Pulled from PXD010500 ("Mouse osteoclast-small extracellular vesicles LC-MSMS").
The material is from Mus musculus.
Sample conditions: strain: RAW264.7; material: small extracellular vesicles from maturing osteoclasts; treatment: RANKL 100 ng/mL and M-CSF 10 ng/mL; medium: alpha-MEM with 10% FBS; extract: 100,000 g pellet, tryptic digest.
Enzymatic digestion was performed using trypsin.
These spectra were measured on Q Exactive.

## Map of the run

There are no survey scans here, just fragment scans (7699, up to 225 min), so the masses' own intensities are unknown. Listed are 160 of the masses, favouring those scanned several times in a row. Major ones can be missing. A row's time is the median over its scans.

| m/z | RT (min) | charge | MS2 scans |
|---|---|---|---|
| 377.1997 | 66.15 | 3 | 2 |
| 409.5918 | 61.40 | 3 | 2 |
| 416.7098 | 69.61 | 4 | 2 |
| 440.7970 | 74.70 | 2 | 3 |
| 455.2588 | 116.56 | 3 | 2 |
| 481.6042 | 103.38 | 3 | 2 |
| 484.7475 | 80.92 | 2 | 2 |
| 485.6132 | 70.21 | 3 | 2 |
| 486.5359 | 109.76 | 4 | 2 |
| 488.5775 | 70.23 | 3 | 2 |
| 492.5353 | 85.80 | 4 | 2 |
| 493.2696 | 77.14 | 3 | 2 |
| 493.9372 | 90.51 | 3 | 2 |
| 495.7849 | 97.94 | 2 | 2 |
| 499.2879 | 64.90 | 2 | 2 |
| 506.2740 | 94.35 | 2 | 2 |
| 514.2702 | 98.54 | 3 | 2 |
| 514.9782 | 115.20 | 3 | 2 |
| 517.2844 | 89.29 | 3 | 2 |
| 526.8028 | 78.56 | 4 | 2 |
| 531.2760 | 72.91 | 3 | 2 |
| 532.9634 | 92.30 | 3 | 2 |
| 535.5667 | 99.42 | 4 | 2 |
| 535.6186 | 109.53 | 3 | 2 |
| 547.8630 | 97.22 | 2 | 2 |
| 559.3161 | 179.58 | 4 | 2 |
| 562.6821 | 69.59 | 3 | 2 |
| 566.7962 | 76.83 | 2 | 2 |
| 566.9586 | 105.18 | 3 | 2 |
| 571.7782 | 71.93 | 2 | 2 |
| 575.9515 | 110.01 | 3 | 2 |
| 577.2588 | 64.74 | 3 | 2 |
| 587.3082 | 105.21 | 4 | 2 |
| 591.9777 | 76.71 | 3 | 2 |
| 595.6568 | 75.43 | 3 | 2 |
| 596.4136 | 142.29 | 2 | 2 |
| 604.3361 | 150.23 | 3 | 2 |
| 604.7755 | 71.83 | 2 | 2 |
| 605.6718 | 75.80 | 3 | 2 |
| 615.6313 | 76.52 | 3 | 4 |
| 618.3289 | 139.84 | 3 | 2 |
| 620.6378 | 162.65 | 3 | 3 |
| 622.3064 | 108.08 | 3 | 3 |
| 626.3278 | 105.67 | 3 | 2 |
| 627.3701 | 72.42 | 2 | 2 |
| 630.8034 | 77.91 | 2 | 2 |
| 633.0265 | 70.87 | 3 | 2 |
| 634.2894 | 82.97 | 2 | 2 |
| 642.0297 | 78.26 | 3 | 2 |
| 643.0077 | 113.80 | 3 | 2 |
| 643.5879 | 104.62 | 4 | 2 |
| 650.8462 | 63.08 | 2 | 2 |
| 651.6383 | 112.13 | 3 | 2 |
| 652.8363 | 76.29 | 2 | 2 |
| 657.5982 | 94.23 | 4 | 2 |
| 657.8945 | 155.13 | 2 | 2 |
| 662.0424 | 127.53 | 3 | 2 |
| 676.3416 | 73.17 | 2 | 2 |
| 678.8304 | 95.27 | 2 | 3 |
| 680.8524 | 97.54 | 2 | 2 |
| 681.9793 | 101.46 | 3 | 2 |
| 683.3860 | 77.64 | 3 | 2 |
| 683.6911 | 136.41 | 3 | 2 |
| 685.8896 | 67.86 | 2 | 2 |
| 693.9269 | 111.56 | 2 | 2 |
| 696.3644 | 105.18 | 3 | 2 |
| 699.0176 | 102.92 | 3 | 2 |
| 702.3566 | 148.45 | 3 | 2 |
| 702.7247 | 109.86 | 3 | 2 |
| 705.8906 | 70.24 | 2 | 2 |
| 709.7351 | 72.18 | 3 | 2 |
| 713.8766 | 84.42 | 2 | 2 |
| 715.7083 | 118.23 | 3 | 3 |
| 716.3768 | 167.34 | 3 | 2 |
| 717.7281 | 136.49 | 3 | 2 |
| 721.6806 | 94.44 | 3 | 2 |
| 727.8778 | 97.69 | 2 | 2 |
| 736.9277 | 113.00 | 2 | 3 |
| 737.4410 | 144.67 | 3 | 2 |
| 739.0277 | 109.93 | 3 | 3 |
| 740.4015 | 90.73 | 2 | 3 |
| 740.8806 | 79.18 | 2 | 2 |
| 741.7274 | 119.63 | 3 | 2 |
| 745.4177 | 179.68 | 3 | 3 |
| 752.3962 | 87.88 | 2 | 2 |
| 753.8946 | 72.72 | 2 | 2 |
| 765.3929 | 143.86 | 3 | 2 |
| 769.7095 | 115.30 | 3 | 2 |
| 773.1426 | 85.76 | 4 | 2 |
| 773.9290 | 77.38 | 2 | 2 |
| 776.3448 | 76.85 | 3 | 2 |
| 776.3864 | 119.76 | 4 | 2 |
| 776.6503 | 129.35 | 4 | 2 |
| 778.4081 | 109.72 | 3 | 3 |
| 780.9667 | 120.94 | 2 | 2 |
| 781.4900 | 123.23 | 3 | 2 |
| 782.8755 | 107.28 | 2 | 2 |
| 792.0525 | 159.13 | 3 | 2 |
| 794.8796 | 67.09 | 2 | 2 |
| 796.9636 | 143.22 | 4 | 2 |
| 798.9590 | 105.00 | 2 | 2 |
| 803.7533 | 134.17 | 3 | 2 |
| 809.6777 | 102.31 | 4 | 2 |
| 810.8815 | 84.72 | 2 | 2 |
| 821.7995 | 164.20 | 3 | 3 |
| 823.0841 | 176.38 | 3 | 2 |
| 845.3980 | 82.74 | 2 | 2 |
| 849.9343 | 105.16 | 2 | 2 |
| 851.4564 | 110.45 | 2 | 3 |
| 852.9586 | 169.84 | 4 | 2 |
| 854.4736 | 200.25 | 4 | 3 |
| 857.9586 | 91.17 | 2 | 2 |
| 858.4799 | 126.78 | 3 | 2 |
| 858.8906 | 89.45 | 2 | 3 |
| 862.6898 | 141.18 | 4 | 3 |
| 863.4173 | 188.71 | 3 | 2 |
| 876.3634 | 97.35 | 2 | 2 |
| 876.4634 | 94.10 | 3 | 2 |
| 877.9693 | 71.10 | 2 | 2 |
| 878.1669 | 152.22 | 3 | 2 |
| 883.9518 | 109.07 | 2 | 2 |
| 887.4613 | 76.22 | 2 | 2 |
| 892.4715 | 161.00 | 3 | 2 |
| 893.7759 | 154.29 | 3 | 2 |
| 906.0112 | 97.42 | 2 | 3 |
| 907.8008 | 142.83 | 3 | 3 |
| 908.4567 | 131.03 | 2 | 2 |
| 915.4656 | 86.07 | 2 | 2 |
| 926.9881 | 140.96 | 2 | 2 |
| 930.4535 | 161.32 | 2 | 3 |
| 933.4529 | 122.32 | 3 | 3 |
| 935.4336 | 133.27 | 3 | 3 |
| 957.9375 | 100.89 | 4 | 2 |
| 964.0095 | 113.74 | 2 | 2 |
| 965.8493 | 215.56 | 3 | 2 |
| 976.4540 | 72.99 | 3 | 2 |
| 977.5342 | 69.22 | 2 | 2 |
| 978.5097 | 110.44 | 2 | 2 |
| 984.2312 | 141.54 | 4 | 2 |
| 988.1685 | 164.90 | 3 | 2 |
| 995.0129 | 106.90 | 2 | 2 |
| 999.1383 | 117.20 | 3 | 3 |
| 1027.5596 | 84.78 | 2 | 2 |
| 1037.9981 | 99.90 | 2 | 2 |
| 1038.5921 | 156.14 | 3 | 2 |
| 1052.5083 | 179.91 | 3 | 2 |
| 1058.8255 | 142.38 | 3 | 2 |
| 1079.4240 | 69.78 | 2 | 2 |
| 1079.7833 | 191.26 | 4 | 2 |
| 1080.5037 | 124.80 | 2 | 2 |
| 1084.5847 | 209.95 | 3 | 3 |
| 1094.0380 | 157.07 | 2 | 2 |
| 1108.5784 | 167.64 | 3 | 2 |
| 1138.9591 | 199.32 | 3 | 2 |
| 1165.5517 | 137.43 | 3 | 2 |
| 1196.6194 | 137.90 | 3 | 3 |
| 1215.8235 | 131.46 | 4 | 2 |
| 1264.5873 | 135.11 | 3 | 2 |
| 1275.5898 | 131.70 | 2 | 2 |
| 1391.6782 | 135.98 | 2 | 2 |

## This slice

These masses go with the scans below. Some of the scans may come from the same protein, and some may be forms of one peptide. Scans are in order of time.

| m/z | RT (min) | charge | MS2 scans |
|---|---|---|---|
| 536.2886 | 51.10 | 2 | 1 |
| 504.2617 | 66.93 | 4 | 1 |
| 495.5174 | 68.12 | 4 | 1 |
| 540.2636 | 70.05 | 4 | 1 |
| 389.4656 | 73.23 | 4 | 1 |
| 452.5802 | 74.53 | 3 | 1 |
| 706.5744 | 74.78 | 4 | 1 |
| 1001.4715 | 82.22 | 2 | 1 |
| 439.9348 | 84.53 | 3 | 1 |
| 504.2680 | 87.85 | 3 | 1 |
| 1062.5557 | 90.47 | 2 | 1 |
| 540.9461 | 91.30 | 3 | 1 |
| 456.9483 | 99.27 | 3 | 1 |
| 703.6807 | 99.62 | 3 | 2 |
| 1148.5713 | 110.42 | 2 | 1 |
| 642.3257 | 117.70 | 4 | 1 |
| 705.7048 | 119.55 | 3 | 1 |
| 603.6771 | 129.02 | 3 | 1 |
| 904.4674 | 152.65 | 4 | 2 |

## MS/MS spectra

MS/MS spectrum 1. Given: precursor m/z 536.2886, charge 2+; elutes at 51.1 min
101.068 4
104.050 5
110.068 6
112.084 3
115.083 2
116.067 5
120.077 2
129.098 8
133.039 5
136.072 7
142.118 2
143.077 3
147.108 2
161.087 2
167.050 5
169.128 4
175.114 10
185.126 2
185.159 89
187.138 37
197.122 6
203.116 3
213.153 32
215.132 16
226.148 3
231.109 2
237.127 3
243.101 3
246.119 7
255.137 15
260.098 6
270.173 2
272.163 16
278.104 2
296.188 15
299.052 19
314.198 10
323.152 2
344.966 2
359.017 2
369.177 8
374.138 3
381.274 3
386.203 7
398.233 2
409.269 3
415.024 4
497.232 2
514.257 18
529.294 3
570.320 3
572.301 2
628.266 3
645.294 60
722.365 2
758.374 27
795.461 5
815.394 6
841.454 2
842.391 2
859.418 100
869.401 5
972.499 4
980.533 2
Suggested sequence: VIHGVFM(+15.99)PR
Confidence: 0.35
Other candidates: other, probability 0.65
Source protein: Lengsin (Lgsn, Q8CIX8), if the peptide is right
Ion assignments:
| m/z | ion |
|---|---|
| 859.418 | y7 |
| 972.499 | y8 |
| 722.365 | y6 |
| 842.391 | y7-NH3 |

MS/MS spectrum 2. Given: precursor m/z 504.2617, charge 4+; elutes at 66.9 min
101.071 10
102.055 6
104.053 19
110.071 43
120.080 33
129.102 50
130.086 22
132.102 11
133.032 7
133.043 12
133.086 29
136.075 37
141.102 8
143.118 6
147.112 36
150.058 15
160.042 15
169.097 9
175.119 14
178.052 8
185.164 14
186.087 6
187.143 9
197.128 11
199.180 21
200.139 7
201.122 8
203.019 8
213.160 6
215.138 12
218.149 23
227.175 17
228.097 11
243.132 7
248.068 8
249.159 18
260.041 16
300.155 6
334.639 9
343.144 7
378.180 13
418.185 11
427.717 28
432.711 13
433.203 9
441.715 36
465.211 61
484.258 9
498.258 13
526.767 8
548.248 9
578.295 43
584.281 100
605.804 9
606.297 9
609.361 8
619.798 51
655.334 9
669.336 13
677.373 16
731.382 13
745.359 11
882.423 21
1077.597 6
Suggested sequence: IC(+57.02)RDLSHIGDAVVISC(+57.02)AK
Confidence: 0.99
Source protein: Proliferating cell nuclear antigen (Pcna, P17918)
Ion assignments:
| m/z | ion |
|---|---|
| 584.281 | b10++ |
| 465.211 | y4 |
| 619.798 | b11++ |
| 129.102 | y1-H2O |
| 110.071 | immonium H |
| 578.295 | y5 |
| 441.715 | b7++ |
| 147.112 | y1 |
| 218.149 | y2 |
| 130.086 | y1-NH3 |
| 882.423 | b7 |
| 185.164 | int. VI-CO |
| 669.336 | b12++ |
| 378.180 | y3 |
| 432.711 | b7-H2O++ |
| 498.258 | b8++ |
| 133.043 | immonium C(cam) |
| 745.359 | b6 |
| 433.203 | b7-NH3++ |
| 526.767 | b9++ |
| 201.122 | y2-NH3 |
| 248.068 | int. SC(+57.02) |
| 200.139 | y2-H2O |
| 213.160 | int. VI |

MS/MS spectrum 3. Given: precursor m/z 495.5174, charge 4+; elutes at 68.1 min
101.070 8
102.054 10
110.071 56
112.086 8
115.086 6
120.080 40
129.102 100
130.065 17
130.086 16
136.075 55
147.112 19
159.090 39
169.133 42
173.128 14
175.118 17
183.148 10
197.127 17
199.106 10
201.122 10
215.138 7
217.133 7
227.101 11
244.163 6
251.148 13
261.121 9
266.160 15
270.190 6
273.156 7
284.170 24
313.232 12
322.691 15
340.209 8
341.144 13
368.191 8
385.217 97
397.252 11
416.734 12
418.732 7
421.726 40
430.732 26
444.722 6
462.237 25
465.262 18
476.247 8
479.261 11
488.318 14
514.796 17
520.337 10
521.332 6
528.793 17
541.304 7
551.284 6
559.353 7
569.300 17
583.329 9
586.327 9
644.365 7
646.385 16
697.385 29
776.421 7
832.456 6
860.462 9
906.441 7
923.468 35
Suggested sequence: RLDPSKYPVPENWLHK
Confidence: 0.99
Source protein: Flap endonuclease 1 (Fen1, P39749)
Ion assignments:
| m/z | ion |
|---|---|
| 129.102 | y1-H2O |
| 385.217 | b3 |
| 110.071 | immonium H |
| 136.075 | immonium Y |
| 169.133 | int. PV-CO |
| 421.726 | b7-H2O++ |
| 159.090 | immonium W |
| 923.468 | y7 |
| 430.732 | b7++ |
| 462.237 | y7++ |
| 284.170 | y2 |
| 147.112 | y1 |
| 528.793 | b9++ |
| 197.127 | int. PV |
| 569.300 | b5 |
| 130.086 | y1-NH3 |
| 266.160 | y2-H2O |
| 251.148 | int. LH |
| 341.144 | int. PEN |
| 479.261 | b8++ |
| 227.101 | int. PE |
| 397.252 | y3 |
| 199.106 | int. PE-CO |
| 102.054 | immonium E |
| 583.329 | y4 |
| 261.121 | int. YP |
| 860.462 | b7 |
| 112.086 | immonium R-NH3 |
| 476.247 | int. PSKY |
| 368.191 | b3-NH3 |
| 906.441 | y7-NH3 |
| 541.304 | a5 |
| 270.190 | b2 |
| 551.284 | b5-H2O |
| 832.456 | a7 |

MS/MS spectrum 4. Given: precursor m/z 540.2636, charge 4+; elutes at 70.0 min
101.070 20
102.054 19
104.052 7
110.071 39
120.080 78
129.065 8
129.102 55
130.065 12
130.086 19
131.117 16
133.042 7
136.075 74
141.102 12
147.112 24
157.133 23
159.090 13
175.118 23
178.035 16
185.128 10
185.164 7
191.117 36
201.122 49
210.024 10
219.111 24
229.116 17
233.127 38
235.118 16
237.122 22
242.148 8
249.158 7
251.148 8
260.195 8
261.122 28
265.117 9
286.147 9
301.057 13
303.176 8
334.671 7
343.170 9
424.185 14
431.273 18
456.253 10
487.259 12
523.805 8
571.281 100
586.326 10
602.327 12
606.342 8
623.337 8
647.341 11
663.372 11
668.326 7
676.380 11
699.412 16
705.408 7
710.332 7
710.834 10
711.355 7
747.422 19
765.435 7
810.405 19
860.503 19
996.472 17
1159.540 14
Suggested sequence: REGIDPAPYYWYTDQRK
Confidence: 0.99
Source protein: Asparagine--tRNA ligase, cytoplasmic (Nars1, Q8BP47)
Ion assignments:
| m/z | ion |
|---|---|
| 571.281 | b5 |
| 136.075 | immonium Y |
| 129.102 | y1-H2O |
| 147.112 | y1 |
| 101.070 | immonium Q |
| 102.054 | immonium E |
| 810.405 | y6 |
| 130.086 | y1-NH3 |
| 431.273 | y3 |
| 996.472 | y7 |
| 424.185 | int. PYY |
| 1159.540 | y8 |
| 159.090 | immonium W |
| 647.341 | y5 |
| 456.253 | b4 |
| 710.834 | y10++ 13C |
| 286.147 | b2 |
| 343.170 | b3 |
| 710.332 | y10++ |
| 668.326 | b6 |
| 334.671 | b6++ |

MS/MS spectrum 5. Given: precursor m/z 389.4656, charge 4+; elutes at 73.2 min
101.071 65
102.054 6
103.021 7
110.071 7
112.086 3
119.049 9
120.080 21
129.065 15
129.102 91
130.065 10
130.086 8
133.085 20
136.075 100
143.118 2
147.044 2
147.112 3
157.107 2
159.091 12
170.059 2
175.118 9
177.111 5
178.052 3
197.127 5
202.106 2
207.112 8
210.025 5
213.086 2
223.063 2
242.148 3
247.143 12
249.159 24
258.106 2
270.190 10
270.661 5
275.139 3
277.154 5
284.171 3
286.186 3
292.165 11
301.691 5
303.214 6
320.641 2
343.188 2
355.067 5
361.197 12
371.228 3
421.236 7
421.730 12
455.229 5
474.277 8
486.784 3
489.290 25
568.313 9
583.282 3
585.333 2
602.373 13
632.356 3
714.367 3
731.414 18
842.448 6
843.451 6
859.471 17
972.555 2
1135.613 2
Suggested sequence: GAYKYIQELWRK
Confidence: 0.99
Source protein: Large ribosomal subunit protein eL15 (Rpl15, Q9CZM2)
Ion assignments:
| m/z | ion |
|---|---|
| 136.075 | immonium Y |
| 129.102 | y1-H2O |
| 101.071 | a2 |
| 489.290 | y3 |
| 249.159 | int. YI-CO |
| 731.414 | y5 |
| 859.471 | y6 |
| 129.065 | b2 |
| 602.373 | y4 |
| 159.091 | immonium W |
| 421.730 | y6-NH3++ |
| 292.165 | int. YK |
| 568.313 | y8++ |
| 130.086 | y1-NH3 |
| 421.236 | y6-H2O++ |
| 843.451 | y6-NH3 13C |
| 842.448 | y6-NH3 |
| 102.054 | immonium E |
| 303.214 | y2 |
| 455.229 | int. YKY |
| 277.154 | int. YI |
| 301.691 | y4++ |
| 286.186 | y2-NH3 |
| 147.112 | y1 |
| 486.784 | y7++ |
| 632.356 | y9++ |
| 242.148 | int. IQ |
| 112.086 | immonium R-NH3 |
| 583.282 | b5 |
| 343.188 | int. WR |
| 972.555 | y7 |
| 1135.613 | y8 |
| 258.106 | int. QE |

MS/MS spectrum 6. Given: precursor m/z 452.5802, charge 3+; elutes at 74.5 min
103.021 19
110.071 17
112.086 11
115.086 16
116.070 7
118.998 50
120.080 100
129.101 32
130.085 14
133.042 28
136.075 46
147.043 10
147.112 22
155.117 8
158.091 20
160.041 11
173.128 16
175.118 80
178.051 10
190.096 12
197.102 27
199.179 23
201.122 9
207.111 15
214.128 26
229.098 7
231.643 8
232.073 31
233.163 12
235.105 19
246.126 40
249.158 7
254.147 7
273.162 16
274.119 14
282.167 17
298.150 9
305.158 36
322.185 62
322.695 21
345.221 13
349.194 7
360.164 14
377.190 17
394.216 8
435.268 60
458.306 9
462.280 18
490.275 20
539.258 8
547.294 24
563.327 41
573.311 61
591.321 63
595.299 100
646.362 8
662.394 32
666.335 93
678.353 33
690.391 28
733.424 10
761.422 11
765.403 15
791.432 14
Suggested sequence: GRYLTVAC(+57.02)IFR
Confidence: 0.99
Source protein: Tubulin beta-1 chain (Tubb1, A2AQ07)
Ion assignments:
| m/z | ion |
|---|---|
| 120.080 | immonium F |
| 595.299 | y4 |
| 666.335 | y5 |
| 175.118 | y1 |
| 591.321 | b5 |
| 322.185 | y2 |
| 573.311 | b5-H2O |
| 435.268 | y3 |
| 136.075 | immonium Y |
| 563.327 | a5 |
| 246.126 | int. C(+57.02)I-CO |
| 305.158 | y2-NH3 |
| 662.394 | a6 |
| 232.073 | int. AC(+57.02) |
| 133.042 | immonium C(cam) |
| 690.391 | b6 |
| 197.102 | b2-NH3 |
| 214.128 | b2 |
| 158.091 | y1-NH3 |
| 490.275 | b4 |
| 462.280 | a4 |
| 377.190 | b3 |
| 173.128 | int. TV-CO |
| 765.403 | y6 |
| 274.119 | int. C(+57.02)I |
| 360.164 | b3-NH3 |
| 112.086 | immonium R-NH3 |
| 761.422 | b7 |
| 298.150 | y4++ |
| 201.122 | int. TV |
| 349.194 | a3 |

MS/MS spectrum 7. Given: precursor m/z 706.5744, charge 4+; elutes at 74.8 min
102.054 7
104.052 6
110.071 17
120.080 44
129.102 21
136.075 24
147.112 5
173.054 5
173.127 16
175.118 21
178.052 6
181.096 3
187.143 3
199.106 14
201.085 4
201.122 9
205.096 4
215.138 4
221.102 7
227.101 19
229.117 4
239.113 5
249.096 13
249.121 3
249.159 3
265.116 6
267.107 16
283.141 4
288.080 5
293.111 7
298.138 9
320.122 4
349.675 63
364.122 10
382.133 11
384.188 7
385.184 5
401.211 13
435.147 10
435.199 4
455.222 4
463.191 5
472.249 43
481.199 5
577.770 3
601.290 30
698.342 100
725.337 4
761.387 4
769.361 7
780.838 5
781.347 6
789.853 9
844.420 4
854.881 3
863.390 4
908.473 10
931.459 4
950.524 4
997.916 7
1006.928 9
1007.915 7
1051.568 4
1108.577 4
Suggested sequence: EHDVKKEDGTFYEFGDDIPEAPER
Confidence: 0.99
Source protein: Asparagine--tRNA ligase, cytoplasmic (Nars1, Q8BP47)
Ion assignments:
| m/z | ion |
|---|---|
| 698.342 | y6 |
| 349.675 | y6++ |
| 120.080 | immonium F |
| 472.249 | y4 |
| 601.290 | y5 |
| 136.075 | immonium Y |
| 175.118 | y1 |
| 227.101 | int. PE |
| 110.071 | immonium H |
| 267.107 | b2 |
| 199.106 | int. PE-CO |
| 249.096 | b2-H2O |
| 401.211 | y3 |
| 382.133 | b3 |
| 364.122 | b3-H2O |
| 435.147 | int. FGDD |
| 1006.928 | b17++ |
| 201.122 | int. DI-CO |
| 789.853 | b13++ |
| 298.138 | int. PEA |
| 384.188 | y3-NH3 |
| 102.054 | a1 |
| 293.111 | int. YE |
| 997.916 | b17-H2O++ |
| 265.116 | int. YE-CO |
| 781.347 | b13-NH3++ |
| 463.191 | b4-H2O |
| 288.080 | int. GDD |
| 173.054 | int. DG |
| 239.113 | a2 |
| 481.199 | b4 |
| 320.122 | int. FGD |
| 201.085 | int. EA |
| 455.222 | y4-NH3 |
| 229.117 | int. DI |
| 725.337 | b12++ |
| 863.390 | b14++ |
| 205.096 | int. FG |
| 249.121 | int. TF |
| 854.881 | b14-NH3++ |

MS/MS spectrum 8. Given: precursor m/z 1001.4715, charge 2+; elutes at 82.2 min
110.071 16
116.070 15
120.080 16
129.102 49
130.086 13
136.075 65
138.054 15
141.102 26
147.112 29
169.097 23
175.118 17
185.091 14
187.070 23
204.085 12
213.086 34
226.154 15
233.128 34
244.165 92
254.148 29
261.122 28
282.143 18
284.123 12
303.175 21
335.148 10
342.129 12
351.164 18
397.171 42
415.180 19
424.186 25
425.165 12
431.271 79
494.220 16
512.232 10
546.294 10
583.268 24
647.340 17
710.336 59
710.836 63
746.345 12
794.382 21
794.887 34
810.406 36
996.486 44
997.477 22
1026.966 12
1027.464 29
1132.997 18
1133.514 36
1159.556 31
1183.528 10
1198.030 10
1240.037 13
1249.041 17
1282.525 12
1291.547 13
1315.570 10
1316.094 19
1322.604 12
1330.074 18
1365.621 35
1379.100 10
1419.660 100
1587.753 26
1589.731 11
Compared with scan 4, this peptide measures about 156.10 Da lighter. Recurring here: scan 4's y1, y3, y5, y6, y7, y8 and y10++. Shifted by that mass: that scan's b3 to 187.070 (b2 here), b5 to 415.180 (b4 here), b6 to 512.232 (b5 here).
Suggested sequence: EGIDPAPYYWYTDQRK
Confidence: 0.99
Source protein: Asparagine--tRNA ligase, cytoplasmic (Nars1, Q8BP47)
Ion assignments:
| m/z | ion |
|---|---|
| 1419.660 | y10 |
| 431.271 | y3 |
| 136.075 | immonium Y |
| 710.836 | y10++ 13C |
| 710.336 | y10++ |
| 129.102 | y1-H2O |
| 996.486 | y7 |
| 397.171 | b4-H2O |
| 810.406 | y6 |
| 794.887 | y12++ 13C |
| 233.128 | int. PY-CO |
| 213.086 | int. DP |
| 1159.556 | y8 |
| 147.112 | y1 |
| 261.122 | int. PY |
| 1587.753 | y12 |
| 141.102 | int. PA-CO |
| 424.186 | int. PYY |
| 583.268 | b6 |
| 169.097 | int. PA |
| 187.070 | b2 |
| 794.382 | y12++ |
| 415.180 | b4 |
| 282.143 | b3-H2O |
| 647.340 | y5 |
| 494.220 | b5-H2O |
| 185.091 | int. DP-CO |
| 130.086 | y1-NH3 |
| 1322.604 | y9 |
| 284.123 | int. DPA |
| 546.294 | y4 |
| 512.232 | b5 |

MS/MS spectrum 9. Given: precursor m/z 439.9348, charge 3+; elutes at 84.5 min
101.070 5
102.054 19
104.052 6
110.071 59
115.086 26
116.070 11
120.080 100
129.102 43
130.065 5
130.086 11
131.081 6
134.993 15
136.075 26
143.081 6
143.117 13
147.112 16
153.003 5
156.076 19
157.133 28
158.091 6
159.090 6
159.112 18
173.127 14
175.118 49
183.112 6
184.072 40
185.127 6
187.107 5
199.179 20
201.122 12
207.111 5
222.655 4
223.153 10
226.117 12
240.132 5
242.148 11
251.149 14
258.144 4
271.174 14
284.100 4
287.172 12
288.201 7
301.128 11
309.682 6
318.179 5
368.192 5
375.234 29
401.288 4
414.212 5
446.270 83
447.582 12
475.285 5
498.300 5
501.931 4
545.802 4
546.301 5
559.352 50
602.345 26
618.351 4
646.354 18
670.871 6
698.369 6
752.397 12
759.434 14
Suggested sequence: INFILTGLAISR
Confidence: 0.30
Other candidates: LKFKGPMNILR as its M+1 isotope, probability 0.05; other, probability 0.65
The fragments do not clearly separate these candidates.
Source protein: Taste receptor type 2 member 104 (Tas2r104, Q7M723), if the peptide is right
Ion assignments (best match):
| m/z | ion |
|---|---|
| 120.080 | immonium F |
| 446.270 | y4 |
| 559.352 | y5 |
| 175.118 | y1 |
| 375.234 | y3 |
| 271.174 | y5-H2O++ |
| 759.434 | b7 |
| 242.148 | int. GLA |
| 158.091 | y1-NH3 |

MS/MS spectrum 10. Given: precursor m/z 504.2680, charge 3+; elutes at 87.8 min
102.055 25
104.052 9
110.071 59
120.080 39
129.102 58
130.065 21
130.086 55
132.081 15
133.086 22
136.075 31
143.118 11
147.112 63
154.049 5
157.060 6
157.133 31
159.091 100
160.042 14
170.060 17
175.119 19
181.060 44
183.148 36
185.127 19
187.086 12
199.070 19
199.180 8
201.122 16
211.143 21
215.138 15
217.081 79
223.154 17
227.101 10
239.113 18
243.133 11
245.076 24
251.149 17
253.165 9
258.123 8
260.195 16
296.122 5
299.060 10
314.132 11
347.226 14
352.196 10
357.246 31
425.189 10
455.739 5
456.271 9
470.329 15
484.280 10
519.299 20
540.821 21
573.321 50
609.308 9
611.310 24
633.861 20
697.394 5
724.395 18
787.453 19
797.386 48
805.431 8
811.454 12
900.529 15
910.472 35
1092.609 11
Suggested sequence: DEWLRPEDLPIK
Confidence: 0.99
Source protein: Serine--tRNA ligase, cytoplasmic (Sars1, P26638)
Ion assignments:
| m/z | ion |
|---|---|
| 159.091 | immonium W |
| 217.081 | a2 |
| 147.112 | y1 |
| 129.102 | y1-H2O |
| 130.086 | y1-NH3 |
| 797.386 | b6 |
| 357.246 | y3 |
| 102.055 | immonium E |
| 245.076 | b2 |
| 540.821 | y9++ |
| 633.861 | y10++ |
| 260.195 | y2 |
| 470.329 | y4 |
| 811.454 | y7 |
| 484.280 | y8++ |
| 456.271 | int. WLR |

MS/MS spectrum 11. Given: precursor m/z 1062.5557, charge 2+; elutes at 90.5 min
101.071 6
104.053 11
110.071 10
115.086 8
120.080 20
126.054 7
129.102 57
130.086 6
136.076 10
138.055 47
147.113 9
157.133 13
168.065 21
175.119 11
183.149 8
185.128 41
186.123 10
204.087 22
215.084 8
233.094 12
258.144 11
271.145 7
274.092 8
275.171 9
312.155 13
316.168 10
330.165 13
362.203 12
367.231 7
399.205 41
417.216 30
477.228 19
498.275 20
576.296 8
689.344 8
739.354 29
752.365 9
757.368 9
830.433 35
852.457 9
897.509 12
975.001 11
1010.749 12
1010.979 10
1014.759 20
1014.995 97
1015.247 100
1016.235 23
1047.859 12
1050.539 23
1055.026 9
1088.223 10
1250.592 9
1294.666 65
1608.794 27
Suggested sequence: ALMTVGKEPFPTIYVDSQK
Confidence: 0.99
Source protein: Asparagine--tRNA ligase, cytoplasmic (Nars1, Q8BP47)
Ion assignments:
| m/z | ion |
|---|---|
| 1294.666 | y11 |
| 129.102 | y1-H2O |
| 185.128 | b2 |
| 399.205 | b4-H2O |
| 417.216 | b4 |
| 739.354 | y6 |
| 1050.539 | y9 |
| 498.275 | b5-H2O |
| 120.080 | immonium F |
| 477.228 | y4 |
| 157.133 | a2 |
| 362.203 | y3 |
| 258.144 | y2-NH3 |
| 104.053 | immonium M |
| 316.168 | b3 |
| 136.076 | immonium Y |
| 147.113 | y1 |
| 275.171 | y2 |
| 689.344 | int. PTIYVD |
| 576.296 | y5 |
| 101.071 | immonium Q |
| 130.086 | y1-NH3 |

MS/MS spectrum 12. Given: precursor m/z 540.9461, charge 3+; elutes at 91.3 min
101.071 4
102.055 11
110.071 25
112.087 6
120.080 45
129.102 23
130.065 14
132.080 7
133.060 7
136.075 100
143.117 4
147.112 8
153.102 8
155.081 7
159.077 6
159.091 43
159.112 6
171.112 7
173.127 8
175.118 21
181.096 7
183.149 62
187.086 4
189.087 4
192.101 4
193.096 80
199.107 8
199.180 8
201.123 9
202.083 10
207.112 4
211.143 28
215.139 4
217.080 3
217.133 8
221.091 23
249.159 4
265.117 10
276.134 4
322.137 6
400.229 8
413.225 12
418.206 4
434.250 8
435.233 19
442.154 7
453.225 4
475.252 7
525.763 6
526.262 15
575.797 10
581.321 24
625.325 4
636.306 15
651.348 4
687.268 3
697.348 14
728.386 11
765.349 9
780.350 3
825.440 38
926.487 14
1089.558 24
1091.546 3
Suggested sequence: GYTPIYTPFFMRK
Confidence: 0.99
Source protein: Serine--tRNA ligase, cytoplasmic (Sars1, P26638)
Ion assignments:
| m/z | ion |
|---|---|
| 136.075 | immonium Y |
| 193.096 | a2 |
| 183.149 | int. PI-CO |
| 120.080 | immonium F |
| 825.440 | y6 |
| 211.143 | int. PI |
| 581.321 | y4 |
| 1089.558 | y8 |
| 129.102 | y1-H2O |
| 221.091 | b2 |
| 926.487 | y7 |
| 413.225 | y6++ |
| 728.386 | y5 |
| 265.117 | int. YT |
| 434.250 | y3 |
| 147.112 | y1 |
| 199.107 | int. TP |
| 475.252 | int. YTPI |
| 171.112 | int. TP-CO |
| 181.096 | int. TP-H2O |
| 322.137 | b3 |
| 112.087 | immonium R-NH3 |

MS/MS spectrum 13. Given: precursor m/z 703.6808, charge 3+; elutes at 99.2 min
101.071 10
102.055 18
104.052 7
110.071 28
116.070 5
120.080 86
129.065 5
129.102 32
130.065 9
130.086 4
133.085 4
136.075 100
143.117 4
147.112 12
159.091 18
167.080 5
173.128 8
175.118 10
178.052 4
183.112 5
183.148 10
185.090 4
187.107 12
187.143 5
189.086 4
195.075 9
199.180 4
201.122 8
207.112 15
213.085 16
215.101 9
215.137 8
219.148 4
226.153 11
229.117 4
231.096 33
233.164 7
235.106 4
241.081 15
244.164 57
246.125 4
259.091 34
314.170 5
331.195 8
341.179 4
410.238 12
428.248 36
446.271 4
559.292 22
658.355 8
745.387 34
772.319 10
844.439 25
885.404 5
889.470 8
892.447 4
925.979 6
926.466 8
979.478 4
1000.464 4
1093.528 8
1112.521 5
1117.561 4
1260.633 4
Suggested sequence: EEYPDRILNSFSVMPSPK
Confidence: 0.99
Source protein: Tubulin beta-1 chain (Tubb1, A2AQ07)
Ion assignments:
| m/z | ion |
|---|---|
| 136.075 | immonium Y |
| 120.080 | immonium F |
| 244.164 | y2 |
| 428.248 | y4 |
| 745.387 | y7 |
| 259.091 | b2 |
| 231.096 | a2 |
| 129.102 | y1-H2O |
| 844.439 | y15++ |
| 559.292 | y5 |
| 102.055 | a1 |
| 213.085 | int. PD |
| 241.081 | b2-H2O |
| 207.112 | int. SF-CO |
| 410.238 | y4-H2O |
| 187.107 | int. SV |
| 147.112 | y1 |
| 226.153 | y2-H2O |
| 772.319 | b6-H2O |
| 331.195 | y3 |
| 658.355 | y6 |
| 1093.528 | y10 |
| 104.052 | immonium M |
| 925.979 | y16++ |
| 885.404 | b7-H2O |
| 314.170 | y3-NH3 |
| 167.080 | int. PS-H2O |
| 1112.521 | b9-H2O |
| 185.090 | int. PS |
| 979.478 | y9 |
| 235.106 | int. SF |
| 892.447 | y8 |
| 130.086 | y1-NH3 |

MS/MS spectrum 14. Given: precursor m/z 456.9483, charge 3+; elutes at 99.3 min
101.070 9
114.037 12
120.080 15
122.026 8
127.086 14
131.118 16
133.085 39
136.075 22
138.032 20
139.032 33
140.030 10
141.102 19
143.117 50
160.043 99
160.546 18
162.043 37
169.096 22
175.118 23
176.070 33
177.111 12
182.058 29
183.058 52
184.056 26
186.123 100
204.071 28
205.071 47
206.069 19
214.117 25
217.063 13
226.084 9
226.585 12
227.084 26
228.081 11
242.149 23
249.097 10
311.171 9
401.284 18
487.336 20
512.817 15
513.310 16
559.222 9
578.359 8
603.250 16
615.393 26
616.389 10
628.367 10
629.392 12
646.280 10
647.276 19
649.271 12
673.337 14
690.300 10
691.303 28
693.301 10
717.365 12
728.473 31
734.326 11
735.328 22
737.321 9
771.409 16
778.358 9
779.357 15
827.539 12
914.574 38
Suggested sequence: NVIQSVLQAIRK
Confidence: 0.99
Source protein: Cytoplasmic FMR1-interacting protein 1 (Cyfip1, Q7TMB8)
Ion assignments:
| m/z | ion |
|---|---|
| 186.123 | a2 |
| 914.574 | y8 |
| 728.473 | y6 |
| 615.393 | y5 |
| 214.117 | b2 |
| 487.336 | y4 |
| 513.310 | y9-NH3++ |
| 512.817 | y9-H2O++ |
| 827.539 | y7 |
| 101.070 | immonium Q |
| 578.359 | y10++ |

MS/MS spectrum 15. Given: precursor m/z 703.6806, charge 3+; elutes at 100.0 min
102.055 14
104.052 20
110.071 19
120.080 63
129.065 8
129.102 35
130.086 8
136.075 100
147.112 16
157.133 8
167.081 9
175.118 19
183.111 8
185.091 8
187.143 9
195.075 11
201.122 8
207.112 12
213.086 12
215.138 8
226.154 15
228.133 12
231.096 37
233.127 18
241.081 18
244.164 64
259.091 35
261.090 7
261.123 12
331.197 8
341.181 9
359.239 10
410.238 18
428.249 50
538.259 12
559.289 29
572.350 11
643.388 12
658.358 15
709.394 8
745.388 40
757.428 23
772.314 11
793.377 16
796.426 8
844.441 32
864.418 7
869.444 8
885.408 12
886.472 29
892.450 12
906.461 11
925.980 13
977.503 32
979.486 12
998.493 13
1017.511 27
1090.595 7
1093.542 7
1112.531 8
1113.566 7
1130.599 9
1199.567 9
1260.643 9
The same precursor as scan 13. Shared peaks include that scan's y4, y5, y6, y7, y8, y9, y15++ and y16++.
Suggested sequence: EEYPDRILNSFSVMPSPK
Confidence: 0.99
Source protein: Tubulin beta-1 chain (Tubb1, A2AQ07)
Ion assignments:
| m/z | ion |
|---|---|
| 136.075 | immonium Y |
| 244.164 | y2 |
| 120.080 | immonium F |
| 428.249 | y4 |
| 745.388 | y7 |
| 231.096 | a2 |
| 129.102 | y1-H2O |
| 259.091 | b2 |
| 844.441 | y15++ |
| 559.289 | y5 |
| 104.052 | immonium M |
| 241.081 | b2-H2O |
| 410.238 | y4-H2O |
| 233.127 | int. YP-CO |
| 147.112 | y1 |
| 226.154 | y2-H2O |
| 658.358 | y6 |
| 102.055 | a1 |
| 925.980 | y16++ |
| 998.493 | b8-H2O |
| 979.486 | y9 |
| 213.086 | int. PD |
| 261.123 | int. YP |
| 885.408 | b7-H2O |
| 892.450 | y8 |
| 228.133 | int. LN |
| 538.259 | y10-H2O++ |
| 167.081 | int. PS-H2O |
| 1199.567 | b10-H2O |
| 130.086 | y1-NH3 |
| 185.091 | int. PS |
| 331.197 | y3 |
| 1112.531 | b9-H2O |
| 709.394 | int. PDRILN |

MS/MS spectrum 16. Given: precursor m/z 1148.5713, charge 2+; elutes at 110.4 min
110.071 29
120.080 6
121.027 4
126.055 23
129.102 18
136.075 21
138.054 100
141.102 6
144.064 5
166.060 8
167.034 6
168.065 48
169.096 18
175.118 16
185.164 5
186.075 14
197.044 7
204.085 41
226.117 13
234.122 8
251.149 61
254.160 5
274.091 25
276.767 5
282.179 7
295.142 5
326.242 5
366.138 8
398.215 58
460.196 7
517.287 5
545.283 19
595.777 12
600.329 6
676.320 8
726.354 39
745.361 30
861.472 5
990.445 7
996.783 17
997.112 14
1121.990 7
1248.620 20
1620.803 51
Suggested sequence: LHFFMPGFAPLTAQGSQQYR
Confidence: 0.90
Source protein: Tubulin beta-1 chain (Tubb1, A2AQ07)
Ion assignments:
| m/z | ion |
|---|---|
| 251.149 | b2 |
| 398.215 | b3 |
| 1620.803 | y15 |
| 110.071 | immonium H |
| 136.075 | immonium Y |
| 1248.620 | y11 |
| 545.283 | b4 |
| 175.118 | y1 |
| 676.320 | b5 |
| 282.179 | int. APL |
| 120.080 | immonium F |
| 517.287 | a4 |

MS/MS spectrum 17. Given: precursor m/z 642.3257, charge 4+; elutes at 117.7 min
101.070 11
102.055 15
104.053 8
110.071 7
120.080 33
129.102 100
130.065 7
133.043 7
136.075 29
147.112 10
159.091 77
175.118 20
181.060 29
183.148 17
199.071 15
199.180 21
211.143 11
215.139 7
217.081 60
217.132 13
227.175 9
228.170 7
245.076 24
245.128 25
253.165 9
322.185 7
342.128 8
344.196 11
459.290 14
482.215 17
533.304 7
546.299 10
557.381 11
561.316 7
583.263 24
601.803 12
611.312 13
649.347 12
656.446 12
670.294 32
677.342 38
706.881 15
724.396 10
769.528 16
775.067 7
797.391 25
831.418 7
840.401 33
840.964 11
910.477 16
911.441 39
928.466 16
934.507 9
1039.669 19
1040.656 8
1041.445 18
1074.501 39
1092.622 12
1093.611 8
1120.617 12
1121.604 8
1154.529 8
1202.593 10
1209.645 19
Compared with scan 10, this peptide measures about 1055.49 Da heavier. The peaks in common include scan 10's b2 and b6. Shifted by that mass: scan 10's y1 to 1202.593 (y10 here).
Suggested sequence: DEWLRPEDLPIKYAGLSTC(+57.02)FR
Confidence: 0.99
Source protein: Serine--tRNA ligase, cytoplasmic (Sars1, P26638)
Ion assignments:
| m/z | ion |
|---|---|
| 159.091 | immonium W |
| 217.081 | a2 |
| 1074.501 | y9 |
| 911.441 | y8 |
| 840.401 | y7 |
| 120.080 | immonium F |
| 670.294 | y5 |
| 136.075 | immonium Y |
| 797.391 | b6 |
| 245.076 | b2 |
| 583.263 | y4 |
| 175.118 | y1 |
| 482.215 | y3 |
| 183.148 | int. LP-CO |
| 102.055 | immonium E |
| 601.803 | y10++ |
| 211.143 | int. LP |
| 1202.593 | y10 |
| 1154.529 | b9 |
| 342.128 | int. PED |
| 322.185 | y2 |
| 133.043 | immonium C(cam) |

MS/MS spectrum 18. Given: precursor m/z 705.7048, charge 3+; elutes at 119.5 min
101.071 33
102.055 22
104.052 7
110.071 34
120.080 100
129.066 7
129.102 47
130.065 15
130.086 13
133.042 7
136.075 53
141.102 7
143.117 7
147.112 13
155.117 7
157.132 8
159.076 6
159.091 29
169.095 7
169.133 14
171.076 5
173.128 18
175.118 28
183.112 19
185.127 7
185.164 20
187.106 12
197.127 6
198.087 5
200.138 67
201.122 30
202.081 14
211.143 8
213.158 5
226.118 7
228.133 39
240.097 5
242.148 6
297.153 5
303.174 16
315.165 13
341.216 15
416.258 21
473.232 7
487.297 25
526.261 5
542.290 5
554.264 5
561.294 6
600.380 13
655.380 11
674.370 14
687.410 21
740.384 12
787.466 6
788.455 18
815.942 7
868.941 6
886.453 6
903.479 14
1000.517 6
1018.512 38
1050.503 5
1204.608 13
Suggested sequence: NLISNLQQSVDDTSLAIQR
Confidence: 0.99
Source protein: Collectin-12 (Colec12, Q8K4Q8)
Ion assignments:
| m/z | ion |
|---|---|
| 200.138 | a2 |
| 228.133 | b2 |
| 1018.512 | y9 |
| 101.071 | immonium Q |
| 175.118 | y1 |
| 487.297 | y4 |
| 416.258 | y3 |
| 687.410 | y6 |
| 788.455 | y7 |
| 303.174 | y2 |
| 341.216 | b3 |
| 903.479 | y8 |
| 600.380 | y5 |
| 1204.608 | y11 |
| 315.165 | int. ISN |
| 655.380 | b6 |
| 886.453 | y8-NH3 |
| 542.290 | b5 |
| 297.153 | int. ISN-H2O |

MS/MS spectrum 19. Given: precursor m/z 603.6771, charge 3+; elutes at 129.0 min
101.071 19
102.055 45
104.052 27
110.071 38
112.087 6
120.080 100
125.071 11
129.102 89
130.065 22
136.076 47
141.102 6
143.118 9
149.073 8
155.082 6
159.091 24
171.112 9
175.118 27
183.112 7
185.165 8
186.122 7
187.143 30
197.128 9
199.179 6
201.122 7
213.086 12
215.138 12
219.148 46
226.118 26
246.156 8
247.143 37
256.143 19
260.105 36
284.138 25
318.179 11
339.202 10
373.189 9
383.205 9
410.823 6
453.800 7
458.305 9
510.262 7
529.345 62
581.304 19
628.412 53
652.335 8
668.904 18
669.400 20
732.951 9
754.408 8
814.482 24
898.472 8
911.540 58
Suggested sequence: FVAPGALGNAPWVALVAR
Confidence: 0.99
Source protein: E3 ubiquitin-protein ligase RNF149 (Rnf149, Q3U2C5)
Ion assignments:
| m/z | ion |
|---|---|
| 120.080 | immonium F |
| 529.345 | y5 |
| 911.540 | y8 |
| 628.412 | y6 |
| 219.148 | a2 |
| 247.143 | b2 |
| 175.118 | y1 |
| 226.118 | int. APG |
| 284.138 | int. PW |
| 159.091 | immonium W |
| 814.482 | y7 |
| 256.143 | int. PW-CO |
| 318.179 | b3 |
| 339.202 | int. PGAL |
| 171.112 | int. VA |
| 383.205 | int. PWV |
| 143.118 | int. VA-CO |
| 458.305 | y4 |
| 898.472 | b10 |
| 246.156 | y2 |
| 510.262 | int. PGALGN |
| 155.082 | int. PG |
| 112.087 | immonium R-NH3 |

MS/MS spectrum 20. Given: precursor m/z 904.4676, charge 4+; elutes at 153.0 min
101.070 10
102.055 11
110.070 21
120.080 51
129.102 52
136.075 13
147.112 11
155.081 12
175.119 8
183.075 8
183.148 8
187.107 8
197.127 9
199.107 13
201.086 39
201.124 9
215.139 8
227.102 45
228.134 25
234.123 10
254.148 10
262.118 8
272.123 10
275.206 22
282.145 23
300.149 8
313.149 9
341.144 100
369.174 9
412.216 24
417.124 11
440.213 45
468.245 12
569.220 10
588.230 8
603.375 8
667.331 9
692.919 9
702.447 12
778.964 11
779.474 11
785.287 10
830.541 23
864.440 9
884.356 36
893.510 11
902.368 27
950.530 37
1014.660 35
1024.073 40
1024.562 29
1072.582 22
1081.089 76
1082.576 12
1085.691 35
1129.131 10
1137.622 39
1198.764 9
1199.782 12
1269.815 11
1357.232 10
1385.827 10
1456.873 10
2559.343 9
Suggested sequence: EAVGDDESVPENVLNFDDLTADALAALKVSQIKK
Confidence: 0.99
Source protein: Serine--tRNA ligase, cytoplasmic (Sars1, P26638)
Ion assignments:
| m/z | ion |
|---|---|
| 341.144 | int. PEN |
| 1081.089 | y20++ |
| 129.102 | y1-H2O |
| 120.080 | immonium F |
| 440.213 | int. VPEN |
| 227.102 | int. PE |
| 1024.073 | y19++ |
| 201.086 | b2 |
| 1137.622 | y21++ |
| 950.530 | y18++ |
| 884.356 | b9-H2O |
| 1014.660 | y9 |
| 1085.691 | y10 |
| 902.368 | b9 |
| 228.134 | int. LN |
| 282.145 | b3-H2O |
| 830.541 | y7 |
| 275.206 | y2 |
| 1072.582 | y20-NH3++ |
| 199.107 | int. PE-CO |
| 702.447 | y6 |
| 147.112 | y1 |
| 1269.815 | y12 |
| 417.124 | int. GDDE |
| 102.055 | a1 |
| 778.964 | y15++ |
| 234.123 | int. NF-CO |
| 1129.131 | y21-NH3++ |
| 569.220 | b6-H2O |
| 101.070 | immonium Q |
| 785.287 | b8-H2O |
| 272.123 | int. VGD |
| 1357.232 | y25++ |
| 1198.764 | y11 |
| 667.331 | int. PENVLN |
| 692.919 | y13++ |
| 197.127 | int. VP |
| 603.375 | y5 |
| 183.075 | b2-H2O |
| 215.139 | int. LT |
| 187.107 | int. SV |
| 300.149 | b3 |
| 262.118 | int. NF |

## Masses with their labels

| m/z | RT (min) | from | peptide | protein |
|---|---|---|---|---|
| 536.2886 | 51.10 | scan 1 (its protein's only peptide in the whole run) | VIHGVFM(+15.99)PR (only a guess) | Lgsn, if the peptide is right (rests on one peptide) |
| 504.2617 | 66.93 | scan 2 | IC(+57.02)RDLSHIGDAVVISC(+57.02)AK | Pcna |
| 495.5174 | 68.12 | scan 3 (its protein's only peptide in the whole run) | RLDPSKYPVPENWLHK | Fen1 (rests on one peptide) |
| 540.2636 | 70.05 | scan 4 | REGIDPAPYYWYTDQRK | Nars1 |
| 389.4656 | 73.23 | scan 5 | GAYKYIQELWRK | Rpl15 |
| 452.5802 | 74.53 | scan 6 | GRYLTVAC(+57.02)IFR | Tubb1 |
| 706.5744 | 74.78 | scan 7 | EHDVKKEDGTFYEFGDDIPEAPER | Nars1 |
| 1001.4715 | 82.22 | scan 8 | EGIDPAPYYWYTDQRK | Nars1 |
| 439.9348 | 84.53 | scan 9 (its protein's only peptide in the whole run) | INFILTGLAISR (only a guess) | Tas2r104, if the peptide is right (rests on one peptide) |
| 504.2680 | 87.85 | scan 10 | DEWLRPEDLPIK | Sars1 |
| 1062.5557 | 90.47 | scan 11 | ALMTVGKEPFPTIYVDSQK | Nars1 |
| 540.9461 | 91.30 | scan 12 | GYTPIYTPFFMRK | Sars1 |
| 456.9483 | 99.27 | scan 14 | NVIQSVLQAIRK | Cyfip1 |
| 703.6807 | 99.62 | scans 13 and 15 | EEYPDRILNSFSVMPSPK | Tubb1 |
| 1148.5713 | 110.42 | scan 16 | LHFFMPGFAPLTAQGSQQYR | Tubb1 |
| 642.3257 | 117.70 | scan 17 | DEWLRPEDLPIKYAGLSTC(+57.02)FR | Sars1 |
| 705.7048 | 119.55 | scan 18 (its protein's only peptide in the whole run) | NLISNLQQSVDDTSLAIQR | Colec12 (rests on one peptide) |
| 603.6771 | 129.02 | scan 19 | FVAPGALGNAPWVALVAR | Rnf149 |
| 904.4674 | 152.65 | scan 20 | EAVGDDESVPENVLNFDDLTADALAALKVSQIKK | Sars1 |

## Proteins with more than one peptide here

- Scans 4, 7, 8 and 11: 4 peptides of Asparagine--tRNA ligase, cytoplasmic (Nars1, Q8BP47). These scans cover residues 43-61, 413-436 and 502-518 of its 559 residues.
- Scans 6, 13, 15 and 16: 3 peptides of Tubulin beta-1 chain (Tubb1, A2AQ07). These scans cover residues 157-174, 263-282 and 308-318 of its 451 residues.
- Scans 10, 12, 17 and 20: 4 peptides of Serine--tRNA ligase, cytoplasmic (Sars1, P26638). These scans cover residues 72-105, 219-231 and 282-302 of its 512 residues.